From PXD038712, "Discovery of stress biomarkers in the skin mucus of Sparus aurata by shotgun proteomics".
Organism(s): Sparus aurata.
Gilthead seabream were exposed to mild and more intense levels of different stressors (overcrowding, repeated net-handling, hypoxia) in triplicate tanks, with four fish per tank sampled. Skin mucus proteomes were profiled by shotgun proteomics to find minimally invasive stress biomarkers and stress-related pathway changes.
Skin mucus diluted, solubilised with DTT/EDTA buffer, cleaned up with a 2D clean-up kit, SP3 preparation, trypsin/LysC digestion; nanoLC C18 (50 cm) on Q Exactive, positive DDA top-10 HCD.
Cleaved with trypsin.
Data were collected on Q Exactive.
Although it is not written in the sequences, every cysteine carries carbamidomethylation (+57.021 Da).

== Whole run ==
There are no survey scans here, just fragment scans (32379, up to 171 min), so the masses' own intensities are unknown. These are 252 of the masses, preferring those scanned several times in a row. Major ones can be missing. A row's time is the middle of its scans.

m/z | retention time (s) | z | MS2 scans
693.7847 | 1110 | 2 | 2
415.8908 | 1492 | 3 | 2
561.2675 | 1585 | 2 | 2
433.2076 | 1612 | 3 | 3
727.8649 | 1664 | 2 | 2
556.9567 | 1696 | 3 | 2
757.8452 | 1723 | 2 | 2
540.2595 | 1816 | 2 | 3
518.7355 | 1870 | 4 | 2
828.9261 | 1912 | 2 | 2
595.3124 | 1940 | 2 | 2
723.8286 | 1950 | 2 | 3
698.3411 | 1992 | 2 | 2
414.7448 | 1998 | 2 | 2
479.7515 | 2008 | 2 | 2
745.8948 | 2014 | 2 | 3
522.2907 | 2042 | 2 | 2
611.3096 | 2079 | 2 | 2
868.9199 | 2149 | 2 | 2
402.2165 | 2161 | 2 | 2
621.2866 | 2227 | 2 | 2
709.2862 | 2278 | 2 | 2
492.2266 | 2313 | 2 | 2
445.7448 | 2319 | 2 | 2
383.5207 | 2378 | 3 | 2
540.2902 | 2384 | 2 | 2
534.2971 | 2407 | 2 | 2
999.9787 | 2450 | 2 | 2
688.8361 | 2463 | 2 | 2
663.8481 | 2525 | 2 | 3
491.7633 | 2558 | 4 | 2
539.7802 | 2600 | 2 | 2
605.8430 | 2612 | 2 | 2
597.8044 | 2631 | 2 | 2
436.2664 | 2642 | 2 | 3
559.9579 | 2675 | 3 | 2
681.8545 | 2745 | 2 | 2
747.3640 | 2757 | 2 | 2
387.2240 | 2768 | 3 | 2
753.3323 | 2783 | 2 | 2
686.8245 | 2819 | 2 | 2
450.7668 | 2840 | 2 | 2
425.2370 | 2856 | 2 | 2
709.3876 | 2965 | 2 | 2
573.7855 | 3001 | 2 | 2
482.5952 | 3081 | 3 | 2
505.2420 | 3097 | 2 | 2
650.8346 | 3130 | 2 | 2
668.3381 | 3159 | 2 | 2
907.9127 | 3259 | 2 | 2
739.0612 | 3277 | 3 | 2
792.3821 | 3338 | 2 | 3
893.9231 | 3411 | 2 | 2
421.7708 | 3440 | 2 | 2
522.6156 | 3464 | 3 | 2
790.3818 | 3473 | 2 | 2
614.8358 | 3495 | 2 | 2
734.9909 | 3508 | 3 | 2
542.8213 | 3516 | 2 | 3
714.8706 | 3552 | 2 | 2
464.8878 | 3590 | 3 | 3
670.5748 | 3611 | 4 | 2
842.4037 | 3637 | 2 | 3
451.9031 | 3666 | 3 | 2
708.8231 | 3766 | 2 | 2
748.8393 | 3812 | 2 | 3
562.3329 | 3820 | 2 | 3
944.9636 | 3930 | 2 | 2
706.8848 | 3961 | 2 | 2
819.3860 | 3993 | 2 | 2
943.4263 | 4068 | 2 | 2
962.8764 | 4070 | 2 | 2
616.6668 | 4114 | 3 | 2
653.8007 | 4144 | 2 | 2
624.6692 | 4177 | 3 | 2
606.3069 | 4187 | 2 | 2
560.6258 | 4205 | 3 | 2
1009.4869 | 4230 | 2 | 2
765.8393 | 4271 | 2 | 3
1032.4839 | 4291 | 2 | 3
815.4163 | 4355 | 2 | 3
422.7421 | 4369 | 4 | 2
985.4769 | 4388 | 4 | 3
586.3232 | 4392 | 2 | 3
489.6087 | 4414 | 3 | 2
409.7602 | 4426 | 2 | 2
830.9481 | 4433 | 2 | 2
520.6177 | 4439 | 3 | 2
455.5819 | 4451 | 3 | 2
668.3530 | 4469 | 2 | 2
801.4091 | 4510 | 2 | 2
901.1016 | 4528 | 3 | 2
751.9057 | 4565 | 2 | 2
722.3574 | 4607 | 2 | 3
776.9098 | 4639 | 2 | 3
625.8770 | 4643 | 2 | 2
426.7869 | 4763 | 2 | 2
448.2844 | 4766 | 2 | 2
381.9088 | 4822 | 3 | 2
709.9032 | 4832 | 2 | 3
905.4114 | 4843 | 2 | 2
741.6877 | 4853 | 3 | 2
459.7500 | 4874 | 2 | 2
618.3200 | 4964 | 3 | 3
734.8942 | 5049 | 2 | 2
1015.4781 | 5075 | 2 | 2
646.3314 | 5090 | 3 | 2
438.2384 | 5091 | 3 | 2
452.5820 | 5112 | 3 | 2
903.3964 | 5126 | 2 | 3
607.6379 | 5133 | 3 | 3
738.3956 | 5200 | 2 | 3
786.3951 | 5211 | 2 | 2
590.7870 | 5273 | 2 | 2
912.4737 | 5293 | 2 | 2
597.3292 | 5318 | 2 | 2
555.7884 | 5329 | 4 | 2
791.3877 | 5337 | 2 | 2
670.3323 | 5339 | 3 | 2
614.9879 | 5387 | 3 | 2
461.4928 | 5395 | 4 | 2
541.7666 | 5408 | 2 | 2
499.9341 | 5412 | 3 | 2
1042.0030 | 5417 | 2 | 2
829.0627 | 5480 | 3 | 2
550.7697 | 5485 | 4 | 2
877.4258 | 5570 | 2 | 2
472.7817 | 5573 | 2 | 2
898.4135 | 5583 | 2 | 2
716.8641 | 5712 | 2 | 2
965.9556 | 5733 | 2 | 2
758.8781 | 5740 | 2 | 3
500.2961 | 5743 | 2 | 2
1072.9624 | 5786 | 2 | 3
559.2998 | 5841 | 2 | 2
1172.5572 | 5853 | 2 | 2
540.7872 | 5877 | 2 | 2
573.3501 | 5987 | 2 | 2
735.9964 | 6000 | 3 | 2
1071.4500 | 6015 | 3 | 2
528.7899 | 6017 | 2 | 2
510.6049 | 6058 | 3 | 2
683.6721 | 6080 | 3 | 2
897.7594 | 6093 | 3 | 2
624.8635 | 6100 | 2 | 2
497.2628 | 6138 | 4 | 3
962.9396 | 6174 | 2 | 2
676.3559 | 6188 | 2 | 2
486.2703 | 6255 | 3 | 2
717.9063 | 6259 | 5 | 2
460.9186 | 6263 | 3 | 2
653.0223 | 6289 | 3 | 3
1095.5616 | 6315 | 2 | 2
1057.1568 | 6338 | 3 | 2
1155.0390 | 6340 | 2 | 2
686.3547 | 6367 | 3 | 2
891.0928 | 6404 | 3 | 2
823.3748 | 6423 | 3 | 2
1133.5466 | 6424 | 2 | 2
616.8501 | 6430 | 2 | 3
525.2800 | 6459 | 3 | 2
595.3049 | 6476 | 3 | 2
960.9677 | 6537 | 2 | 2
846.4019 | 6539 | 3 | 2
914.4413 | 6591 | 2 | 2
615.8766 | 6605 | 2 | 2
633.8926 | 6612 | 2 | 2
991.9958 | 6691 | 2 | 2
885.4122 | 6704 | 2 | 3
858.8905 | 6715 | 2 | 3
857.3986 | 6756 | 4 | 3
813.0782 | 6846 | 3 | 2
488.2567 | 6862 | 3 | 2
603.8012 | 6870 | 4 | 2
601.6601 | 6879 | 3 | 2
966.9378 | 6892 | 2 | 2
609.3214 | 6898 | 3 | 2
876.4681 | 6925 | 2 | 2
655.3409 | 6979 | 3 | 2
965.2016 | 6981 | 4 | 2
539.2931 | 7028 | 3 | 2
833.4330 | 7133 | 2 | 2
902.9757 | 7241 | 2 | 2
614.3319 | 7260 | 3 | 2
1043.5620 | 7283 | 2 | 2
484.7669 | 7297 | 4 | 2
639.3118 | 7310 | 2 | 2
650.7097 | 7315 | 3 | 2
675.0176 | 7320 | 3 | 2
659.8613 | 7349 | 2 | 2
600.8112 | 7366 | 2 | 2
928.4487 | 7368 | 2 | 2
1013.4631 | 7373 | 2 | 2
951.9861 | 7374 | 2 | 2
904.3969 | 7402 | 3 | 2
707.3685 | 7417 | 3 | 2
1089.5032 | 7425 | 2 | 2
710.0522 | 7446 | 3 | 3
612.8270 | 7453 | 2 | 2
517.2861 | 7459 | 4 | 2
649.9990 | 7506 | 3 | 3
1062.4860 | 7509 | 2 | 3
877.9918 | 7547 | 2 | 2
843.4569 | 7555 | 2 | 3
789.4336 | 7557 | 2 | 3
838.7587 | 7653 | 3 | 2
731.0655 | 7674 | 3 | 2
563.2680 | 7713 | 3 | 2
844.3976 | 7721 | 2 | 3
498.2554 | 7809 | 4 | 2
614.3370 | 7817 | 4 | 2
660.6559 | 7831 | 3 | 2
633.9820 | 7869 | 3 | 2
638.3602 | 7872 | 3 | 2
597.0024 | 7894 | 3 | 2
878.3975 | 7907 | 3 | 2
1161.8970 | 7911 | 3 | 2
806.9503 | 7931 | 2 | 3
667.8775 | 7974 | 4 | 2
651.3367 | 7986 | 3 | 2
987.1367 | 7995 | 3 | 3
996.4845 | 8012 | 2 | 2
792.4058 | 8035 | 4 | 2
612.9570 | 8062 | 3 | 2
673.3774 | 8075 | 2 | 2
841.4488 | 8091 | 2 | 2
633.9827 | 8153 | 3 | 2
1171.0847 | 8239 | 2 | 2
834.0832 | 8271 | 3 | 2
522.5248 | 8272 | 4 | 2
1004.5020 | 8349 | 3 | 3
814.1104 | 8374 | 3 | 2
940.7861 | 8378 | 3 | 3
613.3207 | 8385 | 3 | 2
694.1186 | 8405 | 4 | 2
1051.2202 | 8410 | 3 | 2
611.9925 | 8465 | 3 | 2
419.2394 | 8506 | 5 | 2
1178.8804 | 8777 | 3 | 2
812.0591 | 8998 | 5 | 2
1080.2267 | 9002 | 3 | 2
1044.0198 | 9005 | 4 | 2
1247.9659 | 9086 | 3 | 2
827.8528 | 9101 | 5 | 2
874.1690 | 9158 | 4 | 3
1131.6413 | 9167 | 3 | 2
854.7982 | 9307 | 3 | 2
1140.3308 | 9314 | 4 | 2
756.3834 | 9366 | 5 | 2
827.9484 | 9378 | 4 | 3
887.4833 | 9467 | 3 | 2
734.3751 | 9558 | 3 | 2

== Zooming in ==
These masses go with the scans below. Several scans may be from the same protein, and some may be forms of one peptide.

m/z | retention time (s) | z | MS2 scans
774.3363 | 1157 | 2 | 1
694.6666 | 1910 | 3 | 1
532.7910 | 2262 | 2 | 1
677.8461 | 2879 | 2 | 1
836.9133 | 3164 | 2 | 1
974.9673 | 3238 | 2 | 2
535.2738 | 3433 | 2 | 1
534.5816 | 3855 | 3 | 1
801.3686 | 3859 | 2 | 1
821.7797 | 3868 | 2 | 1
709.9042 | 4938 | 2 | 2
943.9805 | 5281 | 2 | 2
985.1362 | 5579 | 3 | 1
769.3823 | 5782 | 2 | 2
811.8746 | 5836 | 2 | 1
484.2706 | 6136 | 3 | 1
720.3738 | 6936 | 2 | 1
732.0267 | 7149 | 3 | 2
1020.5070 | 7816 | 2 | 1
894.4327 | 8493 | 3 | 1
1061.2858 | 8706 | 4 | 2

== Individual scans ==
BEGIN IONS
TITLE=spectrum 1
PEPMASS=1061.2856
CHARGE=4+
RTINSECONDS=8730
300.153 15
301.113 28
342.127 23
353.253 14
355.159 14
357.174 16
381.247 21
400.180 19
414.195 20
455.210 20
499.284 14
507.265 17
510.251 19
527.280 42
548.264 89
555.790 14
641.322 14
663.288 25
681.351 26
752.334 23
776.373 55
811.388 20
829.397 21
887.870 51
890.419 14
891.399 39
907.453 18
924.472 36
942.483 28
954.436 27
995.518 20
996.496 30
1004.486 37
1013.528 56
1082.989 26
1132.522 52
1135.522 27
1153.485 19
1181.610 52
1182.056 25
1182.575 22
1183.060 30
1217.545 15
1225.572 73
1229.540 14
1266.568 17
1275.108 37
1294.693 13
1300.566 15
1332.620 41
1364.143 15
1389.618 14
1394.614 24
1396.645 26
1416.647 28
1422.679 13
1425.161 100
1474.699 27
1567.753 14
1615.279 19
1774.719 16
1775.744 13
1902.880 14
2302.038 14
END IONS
Peptide call: AVENINSTIAPALVGQDVSVVEQERIDQMMLDLDGTENK
Estimated confidence: good, 90%
Could also be: none in contention
Fragment matches:
300.153  b3
301.113  internal GQD
357.174  internal ENI
381.247  internal PALV
400.180  internal VGQD
414.195  b4
499.284  a5
510.251  b5-NH3
527.280  b5
548.264  y5
641.322  b6
663.288  y6
776.373  y7
811.388  b8-H2O
829.397  b8
891.399  y8
924.472  b9-H2O
942.483  b9
954.436  y16++
995.518  b10-H2O
996.496  b10-NH3
1004.486  y9
1013.528  b10
1082.989  y18++
1132.522  y19++
1135.522  y10
1181.610  b12
1182.056  y20++
1225.572  y21++
1266.568  y11
1275.108  y22++
1294.693  b13
1332.620  y23++
1394.614  y12
1396.645  y24++
1416.647  y25-NH3++
1425.161  y25++
1474.699  y26++
1615.279  y29++

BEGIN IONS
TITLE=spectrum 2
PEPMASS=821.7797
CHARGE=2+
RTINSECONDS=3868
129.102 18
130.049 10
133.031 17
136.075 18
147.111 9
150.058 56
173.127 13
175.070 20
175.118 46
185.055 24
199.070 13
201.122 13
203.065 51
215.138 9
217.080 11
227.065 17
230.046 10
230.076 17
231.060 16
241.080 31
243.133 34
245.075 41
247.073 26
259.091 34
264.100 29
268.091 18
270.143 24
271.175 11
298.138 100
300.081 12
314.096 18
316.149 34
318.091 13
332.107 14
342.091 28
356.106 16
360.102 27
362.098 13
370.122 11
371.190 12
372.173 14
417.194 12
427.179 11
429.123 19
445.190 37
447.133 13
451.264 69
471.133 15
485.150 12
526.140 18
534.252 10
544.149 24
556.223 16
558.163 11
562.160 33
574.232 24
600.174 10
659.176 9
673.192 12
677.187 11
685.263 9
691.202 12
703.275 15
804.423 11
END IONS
Peptide call: DSLEEEDDSDEDNM
Estimated confidence: firm, 99%
Could also be: none in contention
Fragment matches:
150.058  y1
175.070  a2
185.055  b2-H2O
203.065  b2
247.073  y2-NH3
264.100  y2
298.138  b3-H2O
300.081  internal DDS-H2O
314.096  internal SDE-H2O
316.149  b3
318.091  internal DDS
332.107  internal SDE
342.091  internal EDD-H2O
360.102  internal EDD
362.098  y3-NH3
372.173  internal LEE
417.194  a4
427.179  b4-H2O
445.190  b4
447.133  internal EDDS
556.223  b5-H2O
574.232  b5
685.263  b6-H2O
703.275  b6

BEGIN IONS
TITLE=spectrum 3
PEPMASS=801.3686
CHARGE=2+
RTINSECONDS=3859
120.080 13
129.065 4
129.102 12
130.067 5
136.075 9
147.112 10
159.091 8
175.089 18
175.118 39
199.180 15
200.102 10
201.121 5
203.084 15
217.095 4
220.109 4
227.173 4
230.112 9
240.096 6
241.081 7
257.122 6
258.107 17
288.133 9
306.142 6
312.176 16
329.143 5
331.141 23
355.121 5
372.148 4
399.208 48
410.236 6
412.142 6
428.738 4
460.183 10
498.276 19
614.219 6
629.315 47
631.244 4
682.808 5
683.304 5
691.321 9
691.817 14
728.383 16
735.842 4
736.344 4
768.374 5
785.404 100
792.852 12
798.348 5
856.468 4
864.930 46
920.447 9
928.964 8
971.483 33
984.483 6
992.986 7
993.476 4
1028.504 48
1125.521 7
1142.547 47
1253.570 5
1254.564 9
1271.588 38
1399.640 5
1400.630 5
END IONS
Peptide call: MAQENGWGVMVSHR
Estimated confidence: firm, 99%
Could also be: none in contention
Fragment matches:
159.091  imm(W)
175.089  a2
175.118  y1
200.102  internal AQ
203.084  b2
230.112  internal QE-CO
240.096  internal QE-H2O
258.107  internal QE
312.176  y2
329.143  internal AQE
331.141  b3
372.148  internal QEN
399.208  y3
460.183  b4
498.276  y4
614.219  b6-NH3
629.315  y5
631.244  b6
691.321  y12-H2O++
691.817  y12-NH3++
728.383  y6
735.842  y13++
736.344  y13++ 13C
768.374  y7-NH3
785.404  y7
792.852  precursor-NH3++
971.483  y8
1028.504  y9
1125.521  y10-NH3
1142.547  y10
1253.570  y11-H2O
1254.564  y11-NH3
1271.588  y11
1399.640  y12

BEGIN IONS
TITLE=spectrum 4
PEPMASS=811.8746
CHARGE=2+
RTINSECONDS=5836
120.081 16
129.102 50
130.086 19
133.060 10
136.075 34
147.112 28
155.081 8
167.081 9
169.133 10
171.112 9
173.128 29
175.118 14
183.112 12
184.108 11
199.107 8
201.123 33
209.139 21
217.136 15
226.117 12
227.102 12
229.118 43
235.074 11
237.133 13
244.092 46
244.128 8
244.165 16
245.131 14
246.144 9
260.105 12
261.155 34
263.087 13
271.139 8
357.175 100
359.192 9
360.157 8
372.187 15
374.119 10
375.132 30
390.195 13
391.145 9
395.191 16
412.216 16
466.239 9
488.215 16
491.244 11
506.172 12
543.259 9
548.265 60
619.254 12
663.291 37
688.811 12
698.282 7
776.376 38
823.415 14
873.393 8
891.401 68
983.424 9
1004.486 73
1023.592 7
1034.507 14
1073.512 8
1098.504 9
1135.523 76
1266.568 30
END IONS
Relative to scan 1, this peptide measures about 2619.38 Da lighter. Shared peaks include scan 1's y5, y6, y7, y8, y9, y10 and y11.
Peptide call: IDQMMLDLDGTENK
Estimated confidence: firm, 99%
Could also be: none in contention
Fragment matches:
129.102  y1-H2O
130.086  y1-NH3
147.112  y1
201.123  a2
217.136  internal ML-CO
229.118  b2
244.092  internal DQ
244.128  y2-NH3
245.131  internal ML
260.105  internal QM
261.155  y2
263.087  internal MM
357.175  b3
360.157  internal MLD
372.187  y3-H2O
375.132  internal DQM
390.195  y3
391.145  internal QMM
488.215  b4
491.244  y4
506.172  internal DQMM
548.265  y5
619.254  b5
663.291  y6
688.811  y12-H2O++
776.376  y7
873.393  y8-H2O
891.401  y8
1004.486  y9
1135.523  y10
1266.568  y11

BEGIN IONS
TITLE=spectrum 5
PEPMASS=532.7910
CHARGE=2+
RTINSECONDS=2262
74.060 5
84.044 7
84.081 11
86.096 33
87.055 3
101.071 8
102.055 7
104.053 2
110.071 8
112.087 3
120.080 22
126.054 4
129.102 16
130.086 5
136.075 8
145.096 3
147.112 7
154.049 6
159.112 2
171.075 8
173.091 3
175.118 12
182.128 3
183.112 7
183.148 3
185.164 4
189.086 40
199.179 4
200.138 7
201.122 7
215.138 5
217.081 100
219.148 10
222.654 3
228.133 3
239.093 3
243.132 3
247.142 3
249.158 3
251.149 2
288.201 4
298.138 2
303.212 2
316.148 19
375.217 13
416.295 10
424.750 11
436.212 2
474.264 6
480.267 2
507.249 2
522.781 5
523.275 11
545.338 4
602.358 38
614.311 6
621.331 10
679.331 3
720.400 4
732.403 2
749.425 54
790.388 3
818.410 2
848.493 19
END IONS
Peptide call: SEVFGELRK
Estimated confidence: firm, 99%
Could also be: none in contention
Fragment matches:
84.044  imm(E-H2O)
84.081  imm(K-NH3)
86.096  imm(L/I)
102.055  imm(E)
112.087  imm(R-NH3)
120.080  imm(F)
129.102  y1-H2O
130.086  y1-NH3
147.112  y1
189.086  a2
215.138  internal EL-CO
217.081  b2
219.148  internal VF-CO
243.132  internal EL
247.142  internal VF
298.138  b3-H2O
303.212  y2
316.148  b3
375.217  y6++
416.295  y3
424.750  y7++
480.267  y8-H2O++
545.338  y4
602.358  y5
732.403  y6-NH3
749.425  y6
848.493  y7

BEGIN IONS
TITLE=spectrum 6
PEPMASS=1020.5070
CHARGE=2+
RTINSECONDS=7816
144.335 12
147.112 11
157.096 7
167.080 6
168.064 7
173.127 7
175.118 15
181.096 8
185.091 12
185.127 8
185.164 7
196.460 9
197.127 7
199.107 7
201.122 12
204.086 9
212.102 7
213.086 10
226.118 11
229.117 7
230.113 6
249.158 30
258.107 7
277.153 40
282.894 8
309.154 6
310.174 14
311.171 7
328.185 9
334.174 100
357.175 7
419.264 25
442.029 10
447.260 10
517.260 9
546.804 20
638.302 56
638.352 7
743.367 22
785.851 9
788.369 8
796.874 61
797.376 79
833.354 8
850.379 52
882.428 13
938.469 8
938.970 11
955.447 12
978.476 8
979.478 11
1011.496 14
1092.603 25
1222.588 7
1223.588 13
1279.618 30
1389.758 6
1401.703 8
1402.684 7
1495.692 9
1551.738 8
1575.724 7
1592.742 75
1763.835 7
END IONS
Peptide call: no confident match
A peptide near this m/z would explain some peaks: YLGLPSEGPFKPDHYRY (2+), giving b2 277.153, b3 334.174, b4 447.260, y4 638.302, y6 850.379, y7 978.476, y10 1279.618, b13 1401.703, y12 1495.692, y13 1592.742

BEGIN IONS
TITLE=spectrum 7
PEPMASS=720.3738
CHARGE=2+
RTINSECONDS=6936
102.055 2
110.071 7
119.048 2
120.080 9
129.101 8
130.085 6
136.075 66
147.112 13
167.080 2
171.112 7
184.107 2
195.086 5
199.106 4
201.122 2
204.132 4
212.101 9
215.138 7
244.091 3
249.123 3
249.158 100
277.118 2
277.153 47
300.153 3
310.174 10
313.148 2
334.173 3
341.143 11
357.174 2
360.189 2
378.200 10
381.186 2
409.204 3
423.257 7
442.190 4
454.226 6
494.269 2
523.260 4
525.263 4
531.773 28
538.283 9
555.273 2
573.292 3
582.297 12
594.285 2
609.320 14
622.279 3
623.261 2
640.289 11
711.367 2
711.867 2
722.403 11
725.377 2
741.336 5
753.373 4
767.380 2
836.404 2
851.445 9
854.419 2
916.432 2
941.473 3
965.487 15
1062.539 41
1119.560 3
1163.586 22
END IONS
Peptide call: YITPNELADLYK
Estimated confidence: firm, 99%
Could also be: none in contention
Fragment matches:
102.055  imm(E)
129.101  y1-H2O
130.085  y1-NH3
136.075  imm(Y)
147.112  y1
171.112  internal TP-CO
184.107  internal PN-CO
199.106  internal TP
212.101  internal PN
215.138  internal IT
244.091  internal NE
249.158  a2
277.153  b2
300.153  internal LAD
310.174  y2
313.148  internal TPN
341.143  internal PNE
357.174  internal NEL
360.189  b3-H2O
378.200  b3
423.257  y3
442.190  internal TPNE
454.226  internal PNEL
523.260  y9-NH3++
525.263  internal PNELA
531.773  y9++
538.283  y4
573.292  y10-H2O++
582.297  y10++
609.320  y5
640.289  internal PNELAD
711.367  precursor-H2O++
711.867  precursor-H2O++ 13C
722.403  y6
851.445  y7
965.487  y8
1062.539  y9
1163.586  y10

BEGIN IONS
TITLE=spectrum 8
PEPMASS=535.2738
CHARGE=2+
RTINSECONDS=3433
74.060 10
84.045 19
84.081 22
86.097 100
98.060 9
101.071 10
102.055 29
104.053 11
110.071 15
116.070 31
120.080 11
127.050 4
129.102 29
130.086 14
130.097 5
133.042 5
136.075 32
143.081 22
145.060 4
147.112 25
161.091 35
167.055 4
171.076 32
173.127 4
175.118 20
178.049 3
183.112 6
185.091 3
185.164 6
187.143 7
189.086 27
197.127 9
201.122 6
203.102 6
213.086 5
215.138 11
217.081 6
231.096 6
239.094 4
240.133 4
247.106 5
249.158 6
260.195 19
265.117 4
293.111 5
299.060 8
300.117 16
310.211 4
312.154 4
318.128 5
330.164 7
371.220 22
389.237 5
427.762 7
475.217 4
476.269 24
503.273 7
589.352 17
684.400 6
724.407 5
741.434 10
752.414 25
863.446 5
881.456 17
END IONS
Peptide call: STEYLSELK
Estimated confidence: firm, 99%
Could also be: none in contention
Fragment matches:
74.060  imm(T)
84.045  imm(E-H2O)
84.081  imm(K-NH3)
86.097  imm(L/I)
102.055  imm(E)
129.102  y1-H2O
130.086  y1-NH3
136.075  imm(Y)
147.112  y1
161.091  a2
171.076  b2-H2O
173.127  internal LS-CO
183.112  internal LS-H2O
189.086  b2
201.122  internal LS
203.102  internal TE-CO
213.086  internal TE-H2O
217.081  internal SE
231.096  internal TE
260.195  y2
265.117  internal EY-CO
293.111  internal EY
300.117  b3-H2O
312.154  internal LSE-H2O
318.128  b3
330.164  internal LSE
389.237  y3
476.269  y4
589.352  y5
752.414  y6
863.446  y7-H2O
881.456  y7

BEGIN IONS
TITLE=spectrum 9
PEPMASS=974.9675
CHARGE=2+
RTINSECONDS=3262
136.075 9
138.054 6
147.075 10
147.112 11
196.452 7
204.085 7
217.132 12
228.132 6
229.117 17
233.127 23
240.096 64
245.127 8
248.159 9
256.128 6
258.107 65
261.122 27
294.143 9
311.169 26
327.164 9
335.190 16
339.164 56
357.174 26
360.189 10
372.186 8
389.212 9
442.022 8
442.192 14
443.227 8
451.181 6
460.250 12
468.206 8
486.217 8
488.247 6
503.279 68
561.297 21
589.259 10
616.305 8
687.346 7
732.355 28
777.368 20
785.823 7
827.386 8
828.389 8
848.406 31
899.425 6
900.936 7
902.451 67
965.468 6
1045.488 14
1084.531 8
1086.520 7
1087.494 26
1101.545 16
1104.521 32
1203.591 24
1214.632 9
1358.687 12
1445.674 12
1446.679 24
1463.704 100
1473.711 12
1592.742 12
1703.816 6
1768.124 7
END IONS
Peptide call: EQVEPYVQQASETANQK
Estimated confidence: firm, 99%
Could also be: none in contention
Fragment matches:
136.075  imm(Y)
147.112  y1
228.132  internal QV
229.117  internal VE
233.127  internal PY-CO
240.096  b2-H2O
258.107  b2
261.122  internal PY
339.164  b3-H2O
357.174  b3
360.189  internal PYV
372.186  y3-NH3
389.212  y3
443.227  y4-NH3
460.250  y4
468.206  b4-H2O
486.217  b4
488.247  internal PYVQ
561.297  y5
616.305  internal PYVQQ
687.346  internal PYVQQA
732.355  y13++
777.368  y7
827.386  b7-H2O
828.389  b7-H2O 13C
848.406  y8
1086.520  y10-H2O
1087.494  y10-NH3
1104.521  y10
1203.591  y11
1446.679  y13-NH3
1463.704  y13
1592.742  y14

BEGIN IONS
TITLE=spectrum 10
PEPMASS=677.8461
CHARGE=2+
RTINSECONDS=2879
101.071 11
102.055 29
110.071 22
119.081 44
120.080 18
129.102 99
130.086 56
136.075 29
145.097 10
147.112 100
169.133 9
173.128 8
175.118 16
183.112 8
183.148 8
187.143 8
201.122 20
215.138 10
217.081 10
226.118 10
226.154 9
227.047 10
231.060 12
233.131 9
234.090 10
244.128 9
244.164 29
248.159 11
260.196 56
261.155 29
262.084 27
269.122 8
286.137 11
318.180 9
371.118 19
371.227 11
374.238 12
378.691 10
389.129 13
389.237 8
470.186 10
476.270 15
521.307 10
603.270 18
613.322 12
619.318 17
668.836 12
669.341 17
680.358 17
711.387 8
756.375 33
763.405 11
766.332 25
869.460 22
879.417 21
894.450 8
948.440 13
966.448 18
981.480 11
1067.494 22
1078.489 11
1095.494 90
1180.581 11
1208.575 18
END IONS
Relative to scan 8, this peptide measures about 285.14 Da heavier. The peaks in common include that scan's y1, y2, y3 and y4. Shifted by that mass: that scan's b3 to 603.270 (b5 here).
Peptide call: ERSTEYLSELK
Estimated confidence: firm, 99%
Could also be: none in contention
Fragment matches:
102.055  a1
129.102  y1-H2O
130.086  y1-NH3
136.075  imm(Y)
147.112  y1
173.128  internal LS-CO
183.112  internal LS-H2O
201.122  internal LS
217.081  internal SE
260.196  y2
269.122  b2-NH3
371.227  y3-H2O
389.237  y3
476.270  y4
603.270  b5
613.322  y10++
668.836  precursor-H2O++
669.341  precursor-H2O++ 13C
766.332  b6
879.417  b7
948.440  b8-H2O
966.448  b8
1067.494  a9
1095.494  b9
1180.581  a10
1208.575  b10
Another precursor seems to contribute: TCNSMNQFINK (2+), giving y2 261.155, b2 262.084, y3 374.238, y4 521.307, y6 763.405, y7 894.450, y8 981.480

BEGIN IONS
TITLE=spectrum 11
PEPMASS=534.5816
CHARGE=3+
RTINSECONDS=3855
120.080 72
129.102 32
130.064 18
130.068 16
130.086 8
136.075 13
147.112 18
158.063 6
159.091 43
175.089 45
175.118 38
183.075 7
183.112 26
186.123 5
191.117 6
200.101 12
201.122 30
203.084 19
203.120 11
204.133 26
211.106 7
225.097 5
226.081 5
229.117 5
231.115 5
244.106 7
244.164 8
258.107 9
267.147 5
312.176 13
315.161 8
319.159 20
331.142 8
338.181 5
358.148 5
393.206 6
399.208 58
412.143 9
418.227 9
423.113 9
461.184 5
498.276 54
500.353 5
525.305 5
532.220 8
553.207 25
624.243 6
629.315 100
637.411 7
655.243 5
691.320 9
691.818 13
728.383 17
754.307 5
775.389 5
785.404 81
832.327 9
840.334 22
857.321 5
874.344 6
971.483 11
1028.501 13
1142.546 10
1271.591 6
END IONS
Same neutral mass as scan 3, in a different charge state and at about the same time. The peaks in common include scan 3's y4, y5, y6, y7, y8, y9, y10 and y11.
Peptide call: MAQENGWGVMVSHR
Estimated confidence: firm, 99%
Could also be: none in contention
Fragment matches:
159.091  imm(W)
175.089  a2
175.118  y1
200.101  internal AQ
203.084  b2
203.120  internal VM-CO
225.097  internal SH
231.115  internal VM
244.106  internal GW
258.107  internal QE
312.176  y2
315.161  y5++
331.142  b3
358.148  internal NGW
393.206  y7++
399.208  y3
498.276  y4
629.315  y5
691.320  y12-H2O++
691.818  y12-NH3++
728.383  y6
785.404  y7
857.321  b8-NH3
874.344  b8
971.483  y8
1028.501  y9
1142.546  y10
1271.591  y11

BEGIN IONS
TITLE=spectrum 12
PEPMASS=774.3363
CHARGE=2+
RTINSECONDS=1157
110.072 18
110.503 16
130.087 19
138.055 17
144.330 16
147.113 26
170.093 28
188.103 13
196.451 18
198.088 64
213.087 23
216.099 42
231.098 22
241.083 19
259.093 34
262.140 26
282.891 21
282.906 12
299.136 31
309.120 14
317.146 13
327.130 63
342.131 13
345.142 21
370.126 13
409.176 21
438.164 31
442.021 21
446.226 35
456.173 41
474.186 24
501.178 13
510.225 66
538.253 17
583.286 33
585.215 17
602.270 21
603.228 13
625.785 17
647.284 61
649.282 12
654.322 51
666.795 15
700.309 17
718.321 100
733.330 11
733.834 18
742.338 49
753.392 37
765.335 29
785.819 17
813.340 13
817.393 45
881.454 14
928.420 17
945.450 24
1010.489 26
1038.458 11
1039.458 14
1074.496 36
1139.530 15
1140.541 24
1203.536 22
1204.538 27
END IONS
Peptide call: GGTEEEQVAHTM(+15.99)DK
Estimated confidence: firm, 99%
Could also be: none in contention
Fragment matches:
110.072  imm(H)
130.087  y1-NH3
147.113  y1
188.103  a3
198.088  b3-H2O
213.087  internal TE-H2O
216.099  b3
231.098  internal TE
241.083  internal EE-H2O
259.093  internal EE
262.140  y2
317.146  a4
327.130  b4-H2O
345.142  b4
409.176  y3
446.226  y4-CH4SO
456.173  b5-H2O
474.186  b5
501.178  internal HTM(+15.99)D
510.225  y4
583.286  y5-CH4SO
585.215  b6-H2O
602.270  y10++
603.228  b6
647.284  y5
654.322  y6-CH4SO
666.795  y11++
700.309  y6-H2O
718.321  y6
742.338  precursor-CH4SO++
753.392  y7-CH4SO
765.335  precursor-H2O++
813.340  b8-NH3
817.393  y7
881.454  y8-CH4SO
928.420  y8-NH3
945.450  y8
1010.489  y9-CH4SO
1038.458  b10
1039.458  b10 13C
1074.496  y9
1139.530  y10-CH4SO
1203.536  y10
1204.538  y10 13C

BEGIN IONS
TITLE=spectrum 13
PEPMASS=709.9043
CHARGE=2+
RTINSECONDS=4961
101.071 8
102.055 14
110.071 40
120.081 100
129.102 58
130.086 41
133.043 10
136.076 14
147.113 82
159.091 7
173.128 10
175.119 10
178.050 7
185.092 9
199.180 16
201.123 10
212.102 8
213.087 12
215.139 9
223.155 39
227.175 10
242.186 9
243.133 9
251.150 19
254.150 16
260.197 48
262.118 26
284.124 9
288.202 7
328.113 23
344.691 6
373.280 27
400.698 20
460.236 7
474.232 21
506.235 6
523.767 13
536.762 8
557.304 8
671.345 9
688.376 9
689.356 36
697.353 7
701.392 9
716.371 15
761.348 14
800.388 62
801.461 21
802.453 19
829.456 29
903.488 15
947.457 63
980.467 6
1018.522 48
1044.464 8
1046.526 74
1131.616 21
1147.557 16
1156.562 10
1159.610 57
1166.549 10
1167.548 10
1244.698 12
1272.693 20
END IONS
Peptide call: RATVENEFVLLK
Estimated confidence: firm, 99%
Could also be: none in contention
Fragment matches:
102.055  imm(E)
120.081  imm(F)
129.102  y1-H2O
130.086  y1-NH3
147.113  y1
173.128  internal TV-CO
199.180  internal LL-CO
201.123  internal TV
227.175  internal LL
242.186  y2-H2O
260.197  y2
373.280  y3
400.698  b7++
474.232  b8++
523.767  b9++
557.304  b5
671.345  b6
701.392  precursor-NH3++
800.388  b7
947.457  b8
1046.526  b9
1131.616  a10
1159.610  b10
1244.698  a11
1272.693  b11

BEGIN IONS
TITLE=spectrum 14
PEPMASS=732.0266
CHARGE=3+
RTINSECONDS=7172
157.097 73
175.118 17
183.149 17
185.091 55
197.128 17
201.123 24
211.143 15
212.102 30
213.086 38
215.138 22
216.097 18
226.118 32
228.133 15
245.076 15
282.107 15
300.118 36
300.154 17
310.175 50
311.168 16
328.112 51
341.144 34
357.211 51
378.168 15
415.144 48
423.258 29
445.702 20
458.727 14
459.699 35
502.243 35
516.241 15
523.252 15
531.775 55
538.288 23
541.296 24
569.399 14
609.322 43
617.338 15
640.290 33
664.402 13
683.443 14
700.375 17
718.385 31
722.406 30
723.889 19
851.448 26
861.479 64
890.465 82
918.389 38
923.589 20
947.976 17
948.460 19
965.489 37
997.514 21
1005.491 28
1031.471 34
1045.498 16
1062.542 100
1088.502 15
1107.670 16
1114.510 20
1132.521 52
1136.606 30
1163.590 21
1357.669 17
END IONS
Against scan 7, this peptide measures about 754.32 Da heavier. Shared peaks include scan 7's y4, y5, y6, y7, y8, y9, y9++ and y10. Shifted by that mass: scan 7's b2 to 1031.471 (b9 here), b3 to 1132.521 (b10 here).
Peptide call: SPDDPSRYITPNELADLYK
Estimated confidence: firm, 99%
Could also be: none in contention
Fragment matches:
157.097  a2
185.091  b2
197.128  internal IT-H2O
212.102  internal PN
213.086  internal PD
215.138  internal IT
282.107  b3-H2O
300.118  b3
300.154  internal LAD
310.175  y2
328.112  internal PDD
341.144  internal PNE
378.168  b7++
415.144  b4
423.258  y3
459.699  b8++
516.241  b9++
531.775  y9++
538.288  y4
609.322  y5
617.338  internal PSRYI
640.290  internal PNELAD
718.385  internal PSRYIT
722.406  y6
851.448  y7
890.465  y15++
918.389  b8
947.976  y16++
948.460  y8-NH3
965.489  y8
1005.491  y17++
1031.471  b9
1045.498  y18-NH3++
1062.542  y9
1114.510  b10-H2O
1132.521  b10
1163.590  y10

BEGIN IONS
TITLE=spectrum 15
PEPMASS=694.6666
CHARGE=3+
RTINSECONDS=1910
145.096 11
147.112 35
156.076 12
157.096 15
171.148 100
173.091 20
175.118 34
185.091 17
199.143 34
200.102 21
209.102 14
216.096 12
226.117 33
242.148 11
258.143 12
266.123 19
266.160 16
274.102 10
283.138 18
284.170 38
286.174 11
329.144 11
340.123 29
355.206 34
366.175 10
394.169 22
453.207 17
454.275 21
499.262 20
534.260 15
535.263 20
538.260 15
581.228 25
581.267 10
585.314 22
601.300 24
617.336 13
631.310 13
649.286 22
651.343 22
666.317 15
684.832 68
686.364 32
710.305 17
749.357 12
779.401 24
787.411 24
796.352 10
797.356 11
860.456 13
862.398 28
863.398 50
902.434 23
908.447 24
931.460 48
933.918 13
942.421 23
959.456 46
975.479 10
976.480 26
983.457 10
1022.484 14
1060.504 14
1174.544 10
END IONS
Peptide call: VVSDHLQENTGDTTMVAHK
Estimated confidence: firm, 99%
Could also be: none in contention
Fragment matches:
147.112  y1
171.148  a2
199.143  b2
209.102  internal AH
216.096  internal NT
242.148  internal LQ
266.160  y2-H2O
274.102  internal TGD
284.170  y2
286.174  b3
340.123  internal SDH
355.206  y3
366.175  internal DHL
453.207  internal SDHL
454.275  y4
538.260  b5
585.314  y5
651.343  b6
686.364  y6
779.401  b7
787.411  y7
902.434  y8
908.447  b8
933.918  y17-NH3++
942.421  y17++
959.456  y9
1022.484  b9
1060.504  y10
1174.544  y11
Another precursor seems to contribute: QGPQINVDGSQSR (2+), giving y1 175.118, b3 283.138, y5 534.260, y6 649.286, y8 862.398, y9 975.479

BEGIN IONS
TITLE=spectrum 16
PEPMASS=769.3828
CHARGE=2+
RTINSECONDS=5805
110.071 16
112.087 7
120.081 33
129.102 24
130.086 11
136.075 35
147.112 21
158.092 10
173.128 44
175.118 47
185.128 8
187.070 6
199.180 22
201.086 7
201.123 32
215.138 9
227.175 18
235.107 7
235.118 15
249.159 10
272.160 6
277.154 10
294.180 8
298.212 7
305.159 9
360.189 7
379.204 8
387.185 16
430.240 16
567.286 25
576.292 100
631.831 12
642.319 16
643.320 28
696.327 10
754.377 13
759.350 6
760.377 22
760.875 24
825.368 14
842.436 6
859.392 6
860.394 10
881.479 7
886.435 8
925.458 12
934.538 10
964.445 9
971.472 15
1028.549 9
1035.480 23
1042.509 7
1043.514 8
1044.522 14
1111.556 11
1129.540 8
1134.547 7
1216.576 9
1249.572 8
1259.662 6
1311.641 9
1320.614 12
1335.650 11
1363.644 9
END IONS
Peptide call: SLADVAREEASSFR
Estimated confidence: firm, 99%
Could also be: none in contention
Fragment matches:
112.087  imm(R-NH3)
120.081  imm(F)
158.092  y1-NH3
173.128  a2
175.118  y1
185.128  internal LA
187.070  internal AD
201.086  internal EA
201.123  b2
235.107  internal SF
272.160  b3
305.159  y2-NH3
387.185  b4
567.286  y5
576.292  y10++
696.327  y6
760.377  precursor-H2O++
760.875  precursor-NH3++
825.368  y7
842.436  b8
964.445  y8-NH3
971.472  b9
1035.480  y9-NH3
1042.509  b10
1043.514  b10 13C
1129.540  b11
1134.547  y10-NH3
1216.576  b12
1249.572  y11-NH3
1320.614  y12-NH3
1335.650  a13
1363.644  b13

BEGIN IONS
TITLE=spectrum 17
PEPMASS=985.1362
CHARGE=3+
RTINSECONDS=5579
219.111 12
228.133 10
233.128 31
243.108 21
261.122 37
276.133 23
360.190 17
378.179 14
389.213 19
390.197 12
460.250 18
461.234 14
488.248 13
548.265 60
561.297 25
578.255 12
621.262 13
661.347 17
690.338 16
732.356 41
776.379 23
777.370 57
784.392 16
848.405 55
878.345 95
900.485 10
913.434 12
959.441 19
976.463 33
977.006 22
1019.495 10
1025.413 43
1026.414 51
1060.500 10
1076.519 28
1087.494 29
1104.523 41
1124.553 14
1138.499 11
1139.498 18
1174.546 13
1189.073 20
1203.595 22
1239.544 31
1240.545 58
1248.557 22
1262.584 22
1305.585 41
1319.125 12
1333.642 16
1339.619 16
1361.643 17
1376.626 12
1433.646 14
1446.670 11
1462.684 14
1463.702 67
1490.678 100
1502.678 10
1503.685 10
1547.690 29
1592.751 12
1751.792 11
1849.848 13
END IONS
Compared with scan 9, this peptide measures about 1004.47 Da heavier. The peaks in common include that scan's y5, y7, y8, y10, y11, y13, y13++ and y14. Moved by the same mass: that scan's b3 to 1361.643 (b12 here), b4 to 1490.678 (b13 here).
Peptide call: TSQNFEAAREQVEPYVQQASETANQK
Estimated confidence: firm, 99%
Could also be: none in contention
Fragment matches:
360.190  internal PYV
389.213  y3
460.250  y4
488.248  internal PYVQ
561.297  y5
578.255  b5
690.338  y6
732.356  y13++
777.370  y7
848.405  y8
959.441  y9-NH3
976.463  y9
1087.494  y10-NH3
1104.523  y10
1203.595  y11
1319.125  y23++
1333.642  a12
1361.643  b12
1446.670  y13-NH3
1462.684  a13
1463.702  y13
1490.678  b13
1592.751  y14
1849.848  b16
Another precursor seems to contribute: GCTM(+15.99)YVTLFPCNECAK (2+), giving y3 378.179, y5 621.262, y7 878.345, y8 1025.413, y9 1138.499, y10 1239.544

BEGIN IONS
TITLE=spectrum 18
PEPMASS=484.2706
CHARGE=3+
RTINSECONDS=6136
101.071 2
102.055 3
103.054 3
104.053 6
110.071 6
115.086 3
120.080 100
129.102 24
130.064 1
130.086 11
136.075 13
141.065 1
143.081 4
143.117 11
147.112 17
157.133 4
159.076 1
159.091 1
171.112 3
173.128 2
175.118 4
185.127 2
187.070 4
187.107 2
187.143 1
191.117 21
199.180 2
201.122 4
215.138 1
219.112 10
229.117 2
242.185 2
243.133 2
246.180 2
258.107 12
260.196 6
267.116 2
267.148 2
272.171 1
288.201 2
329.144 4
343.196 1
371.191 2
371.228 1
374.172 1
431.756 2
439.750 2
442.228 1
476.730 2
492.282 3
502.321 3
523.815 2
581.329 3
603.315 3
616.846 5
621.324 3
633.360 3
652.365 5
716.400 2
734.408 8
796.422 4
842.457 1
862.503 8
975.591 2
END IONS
Peptide call: FAADAIKLETMIK
Estimated confidence: firm, 99%
Could also be: none in contention
Fragment matches:
102.055  imm(E)
104.053  imm(M)
115.086  internal AA-CO
120.080  imm(F)
129.102  y1-H2O
130.086  y1-NH3
143.081  internal AA
147.112  y1
157.133  internal AI-CO
159.076  internal AD-CO
185.127  internal AI
187.070  internal AD
191.117  a2
215.138  internal LE-CO
219.112  b2
242.185  y2-H2O
243.133  internal LE
258.107  internal AAD
260.196  y2
329.144  internal AADA
371.191  internal ADAI
371.228  internal KLE
431.756  y7++
492.282  y4
523.815  y9++
581.329  y10++
603.315  y5-H2O
616.846  y11++
621.324  y5
652.365  y12++
716.400  y6-H2O
734.408  y6
862.503  y7
975.591  y8

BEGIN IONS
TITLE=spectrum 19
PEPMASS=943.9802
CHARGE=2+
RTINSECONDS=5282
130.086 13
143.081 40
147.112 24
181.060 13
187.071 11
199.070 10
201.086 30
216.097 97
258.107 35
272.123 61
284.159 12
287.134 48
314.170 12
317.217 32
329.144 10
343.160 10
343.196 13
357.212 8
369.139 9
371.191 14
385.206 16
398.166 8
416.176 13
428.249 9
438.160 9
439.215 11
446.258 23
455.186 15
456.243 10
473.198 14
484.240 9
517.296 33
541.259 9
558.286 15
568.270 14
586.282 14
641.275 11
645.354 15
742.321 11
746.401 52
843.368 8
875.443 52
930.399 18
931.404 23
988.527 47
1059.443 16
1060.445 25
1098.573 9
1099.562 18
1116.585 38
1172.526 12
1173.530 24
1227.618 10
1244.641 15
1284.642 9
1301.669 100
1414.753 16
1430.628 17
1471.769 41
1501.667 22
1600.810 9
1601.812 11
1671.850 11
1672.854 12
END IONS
Peptide call: SQAEGLGQQLETQAEGIK
Estimated confidence: firm, 99%
Could also be: none in contention
Fragment matches:
130.086  y1-NH3
147.112  y1
187.071  internal EG
199.070  b2-NH3
201.086  internal AE
216.097  b2
258.107  internal AEG
287.134  b3
317.217  y3
329.144  internal QAE
371.191  internal QLE
398.166  b4-H2O
416.176  b4
428.249  y4-H2O
446.258  y4
455.186  b5-H2O
473.198  b5
517.296  y5
558.286  a6
568.270  b6-H2O
586.282  b6
645.354  y6
746.401  y7
875.443  y8
988.527  y9
1098.573  y10-H2O
1099.562  y10-NH3
1116.585  y10
1227.618  y11-NH3
1244.641  y11
1284.642  y12-NH3
1301.669  y12
1414.753  y13
1471.769  y14
1600.810  y15
1601.812  y15 13C
1671.850  y16
1672.854  y16 13C
Another precursor seems to contribute: AAEIAEQLESTTSDYEK (2+), giving b2 143.081, b3 272.123, b4 385.206, y3 439.215, b5 456.243, y5 641.275, y6 742.321, y7 843.368, y8 930.399, y9 1059.443, y10 1172.526

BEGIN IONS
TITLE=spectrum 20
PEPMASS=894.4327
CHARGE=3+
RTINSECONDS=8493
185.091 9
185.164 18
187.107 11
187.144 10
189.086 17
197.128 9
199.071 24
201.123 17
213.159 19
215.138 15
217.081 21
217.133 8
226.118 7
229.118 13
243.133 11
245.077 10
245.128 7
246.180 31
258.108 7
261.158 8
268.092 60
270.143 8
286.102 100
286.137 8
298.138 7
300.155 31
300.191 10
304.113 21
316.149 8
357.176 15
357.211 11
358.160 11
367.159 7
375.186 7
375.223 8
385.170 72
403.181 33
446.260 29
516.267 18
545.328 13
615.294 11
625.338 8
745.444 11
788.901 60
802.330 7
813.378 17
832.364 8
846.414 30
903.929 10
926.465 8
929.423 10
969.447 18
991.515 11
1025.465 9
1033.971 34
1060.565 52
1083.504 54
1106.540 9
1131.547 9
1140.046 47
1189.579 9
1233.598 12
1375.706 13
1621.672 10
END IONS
Peptide call: DTSVIVEMDN(+0.98)SRNLDMDSIVAEVK
Estimated confidence: good, 85%
Could also be: DTSVIVEMDNSRN(+0.98)LDMDSIVAEVK - speculative, 5%
These differ only in where the modification sits.
Fragment matches under the best match:
185.164  internal VI-CO
187.107  internal SV
189.086  a2
199.071  b2-H2O
201.123  internal SI
213.159  internal VI
217.081  b2
229.118  internal VE
246.180  y2
286.102  b3-H2O
298.138  internal DSI-H2O
300.155  internal VAE
300.191  internal SVI
304.113  b3
316.149  internal DSI
357.211  y3-H2O
375.186  a4
375.223  y3
385.170  b4-H2O
403.181  b4
446.260  y4
516.267  b5
545.328  y5
745.444  y7
788.901  y14++
846.414  y15++
903.929  y16++
969.447  y17++
991.515  y9
1025.465  y18-NH3++
1033.971  y18++
1083.504  y19++
1106.540  y10
1140.046  y20++
1189.579  y21++

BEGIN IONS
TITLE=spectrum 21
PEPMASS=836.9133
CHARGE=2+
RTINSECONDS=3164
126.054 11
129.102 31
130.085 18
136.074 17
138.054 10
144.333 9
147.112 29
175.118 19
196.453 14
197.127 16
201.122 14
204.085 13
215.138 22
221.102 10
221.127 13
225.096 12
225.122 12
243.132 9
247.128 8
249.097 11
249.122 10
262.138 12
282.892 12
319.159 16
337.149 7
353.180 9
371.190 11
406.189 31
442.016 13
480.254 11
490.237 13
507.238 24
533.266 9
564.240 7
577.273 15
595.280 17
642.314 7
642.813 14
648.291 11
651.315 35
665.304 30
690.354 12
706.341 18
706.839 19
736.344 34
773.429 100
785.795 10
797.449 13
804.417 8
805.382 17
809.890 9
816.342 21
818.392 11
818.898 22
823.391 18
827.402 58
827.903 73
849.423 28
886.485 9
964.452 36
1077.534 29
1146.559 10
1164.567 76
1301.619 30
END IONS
Peptide call: ELQHSLDLASATSGDK selected as M+1
Estimated confidence: firm, 99%
Could also be: none in contention
Fragment matches:
129.102  y1-H2O
130.085  y1-NH3
147.112  y1
201.122  internal SL
215.138  a2
225.096  internal HS
225.122  b2-H2O
243.132  b2
262.138  y2
319.159  y3
353.180  b3-H2O
371.190  b3
406.189  y4
490.237  b4-H2O
507.238  y5
577.273  b5-H2O
595.280  b5
642.314  y13-H2O++
642.813  y13-H2O++ 13C
651.315  y13++
665.304  y7
690.354  b6-H2O
706.341  y14-H2O++
706.839  y14-H2O++ 13C
736.344  y8
805.382  b7-H2O
823.391  b7
827.402  precursor-H2O++
827.903  precursor-H2O++ 13C
849.423  y9
964.452  y10
1077.534  y11
1146.559  y12-H2O
1164.567  y12
1301.619  y13

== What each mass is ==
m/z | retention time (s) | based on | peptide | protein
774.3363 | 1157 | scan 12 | GGTEEEQVAHTM(+15.99)DK | TALDO1
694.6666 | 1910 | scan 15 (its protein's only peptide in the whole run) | VVSDHLQENTGDTTMVAHK | PPM1E (rests on one peptide)
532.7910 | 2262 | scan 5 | SEVFGELRK | G6PD
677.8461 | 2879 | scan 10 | ERSTEYLSELK | apoeb
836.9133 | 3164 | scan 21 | ELQHSLDLASATSGDK selected as M+1 | WDR44
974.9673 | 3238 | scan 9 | EQVEPYVQQASETANQK | apoeb
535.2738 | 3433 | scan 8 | STEYLSELK | apoeb
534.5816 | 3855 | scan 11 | MAQENGWGVMVSHR | eno1b
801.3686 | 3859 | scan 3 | MAQENGWGVMVSHR | eno1b
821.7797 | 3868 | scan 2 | DSLEEEDDSDEDNM | PSMA3
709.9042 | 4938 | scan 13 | RATVENEFVLLK | Keratin 5 (A0A671UA90) (or a close relative)
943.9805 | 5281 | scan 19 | SQAEGLGQQLETQAEGIK | apoeb
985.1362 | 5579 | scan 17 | TSQNFEAAREQVEPYVQQASETANQK | apoeb
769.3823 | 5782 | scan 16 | SLADVAREEASSFR | PSMA3
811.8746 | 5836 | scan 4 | IDQMMLDLDGTENK | eno1b
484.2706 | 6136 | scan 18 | FAADAIKLETMIK | TALDO1
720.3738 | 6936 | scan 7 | YITPNELADLYK | eno1b
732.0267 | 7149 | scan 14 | SPDDPSRYITPNELADLYK | eno1b
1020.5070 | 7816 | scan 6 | not assigned | -
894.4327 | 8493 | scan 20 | DTSVIVEMDN(+0.98)SRNLDMDSIVAEVK (site uncertain) | Keratin 5 (A0A671UA90) (or a close relative)
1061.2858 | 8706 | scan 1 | AVENINSTIAPALVGQDVSVVEQERIDQMMLDLDGTENK | eno1b

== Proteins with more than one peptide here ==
- Scans 1, 3, 4, 7, 11 and 14: 5 peptides of phosphopyruvate hydratase (eno1b, A0A671XLL4). These scans cover residues 72-110, 270-288 and 366-379 of its 441 residues.
- Scans 2 and 16: 2 peptides of Proteasome subunit alpha type (PSMA3, A0A671YKZ2). These scans cover residues 110-123 and 265-278 of its 278 residues.
- Scans 8, 9, 10, 17 and 19: 5 peptides of Apolipoprotein Eb (apoeb, A0A2R2UKZ3). These scans cover residues 118-128, 175-200 and 210-227 of its 276 residues.
- Scans 12 and 18: 2 peptides of Transaldolase (TALDO1, A0A671TRA6). These scans cover residues 74-87 and 316-328 of its 339 residues.
- Scans 13 and 20: 2 peptides of Keratin 5 (LOC115584555, A0A671UA90). These scans cover residues 253-264 and 308-331 of its 561 residues.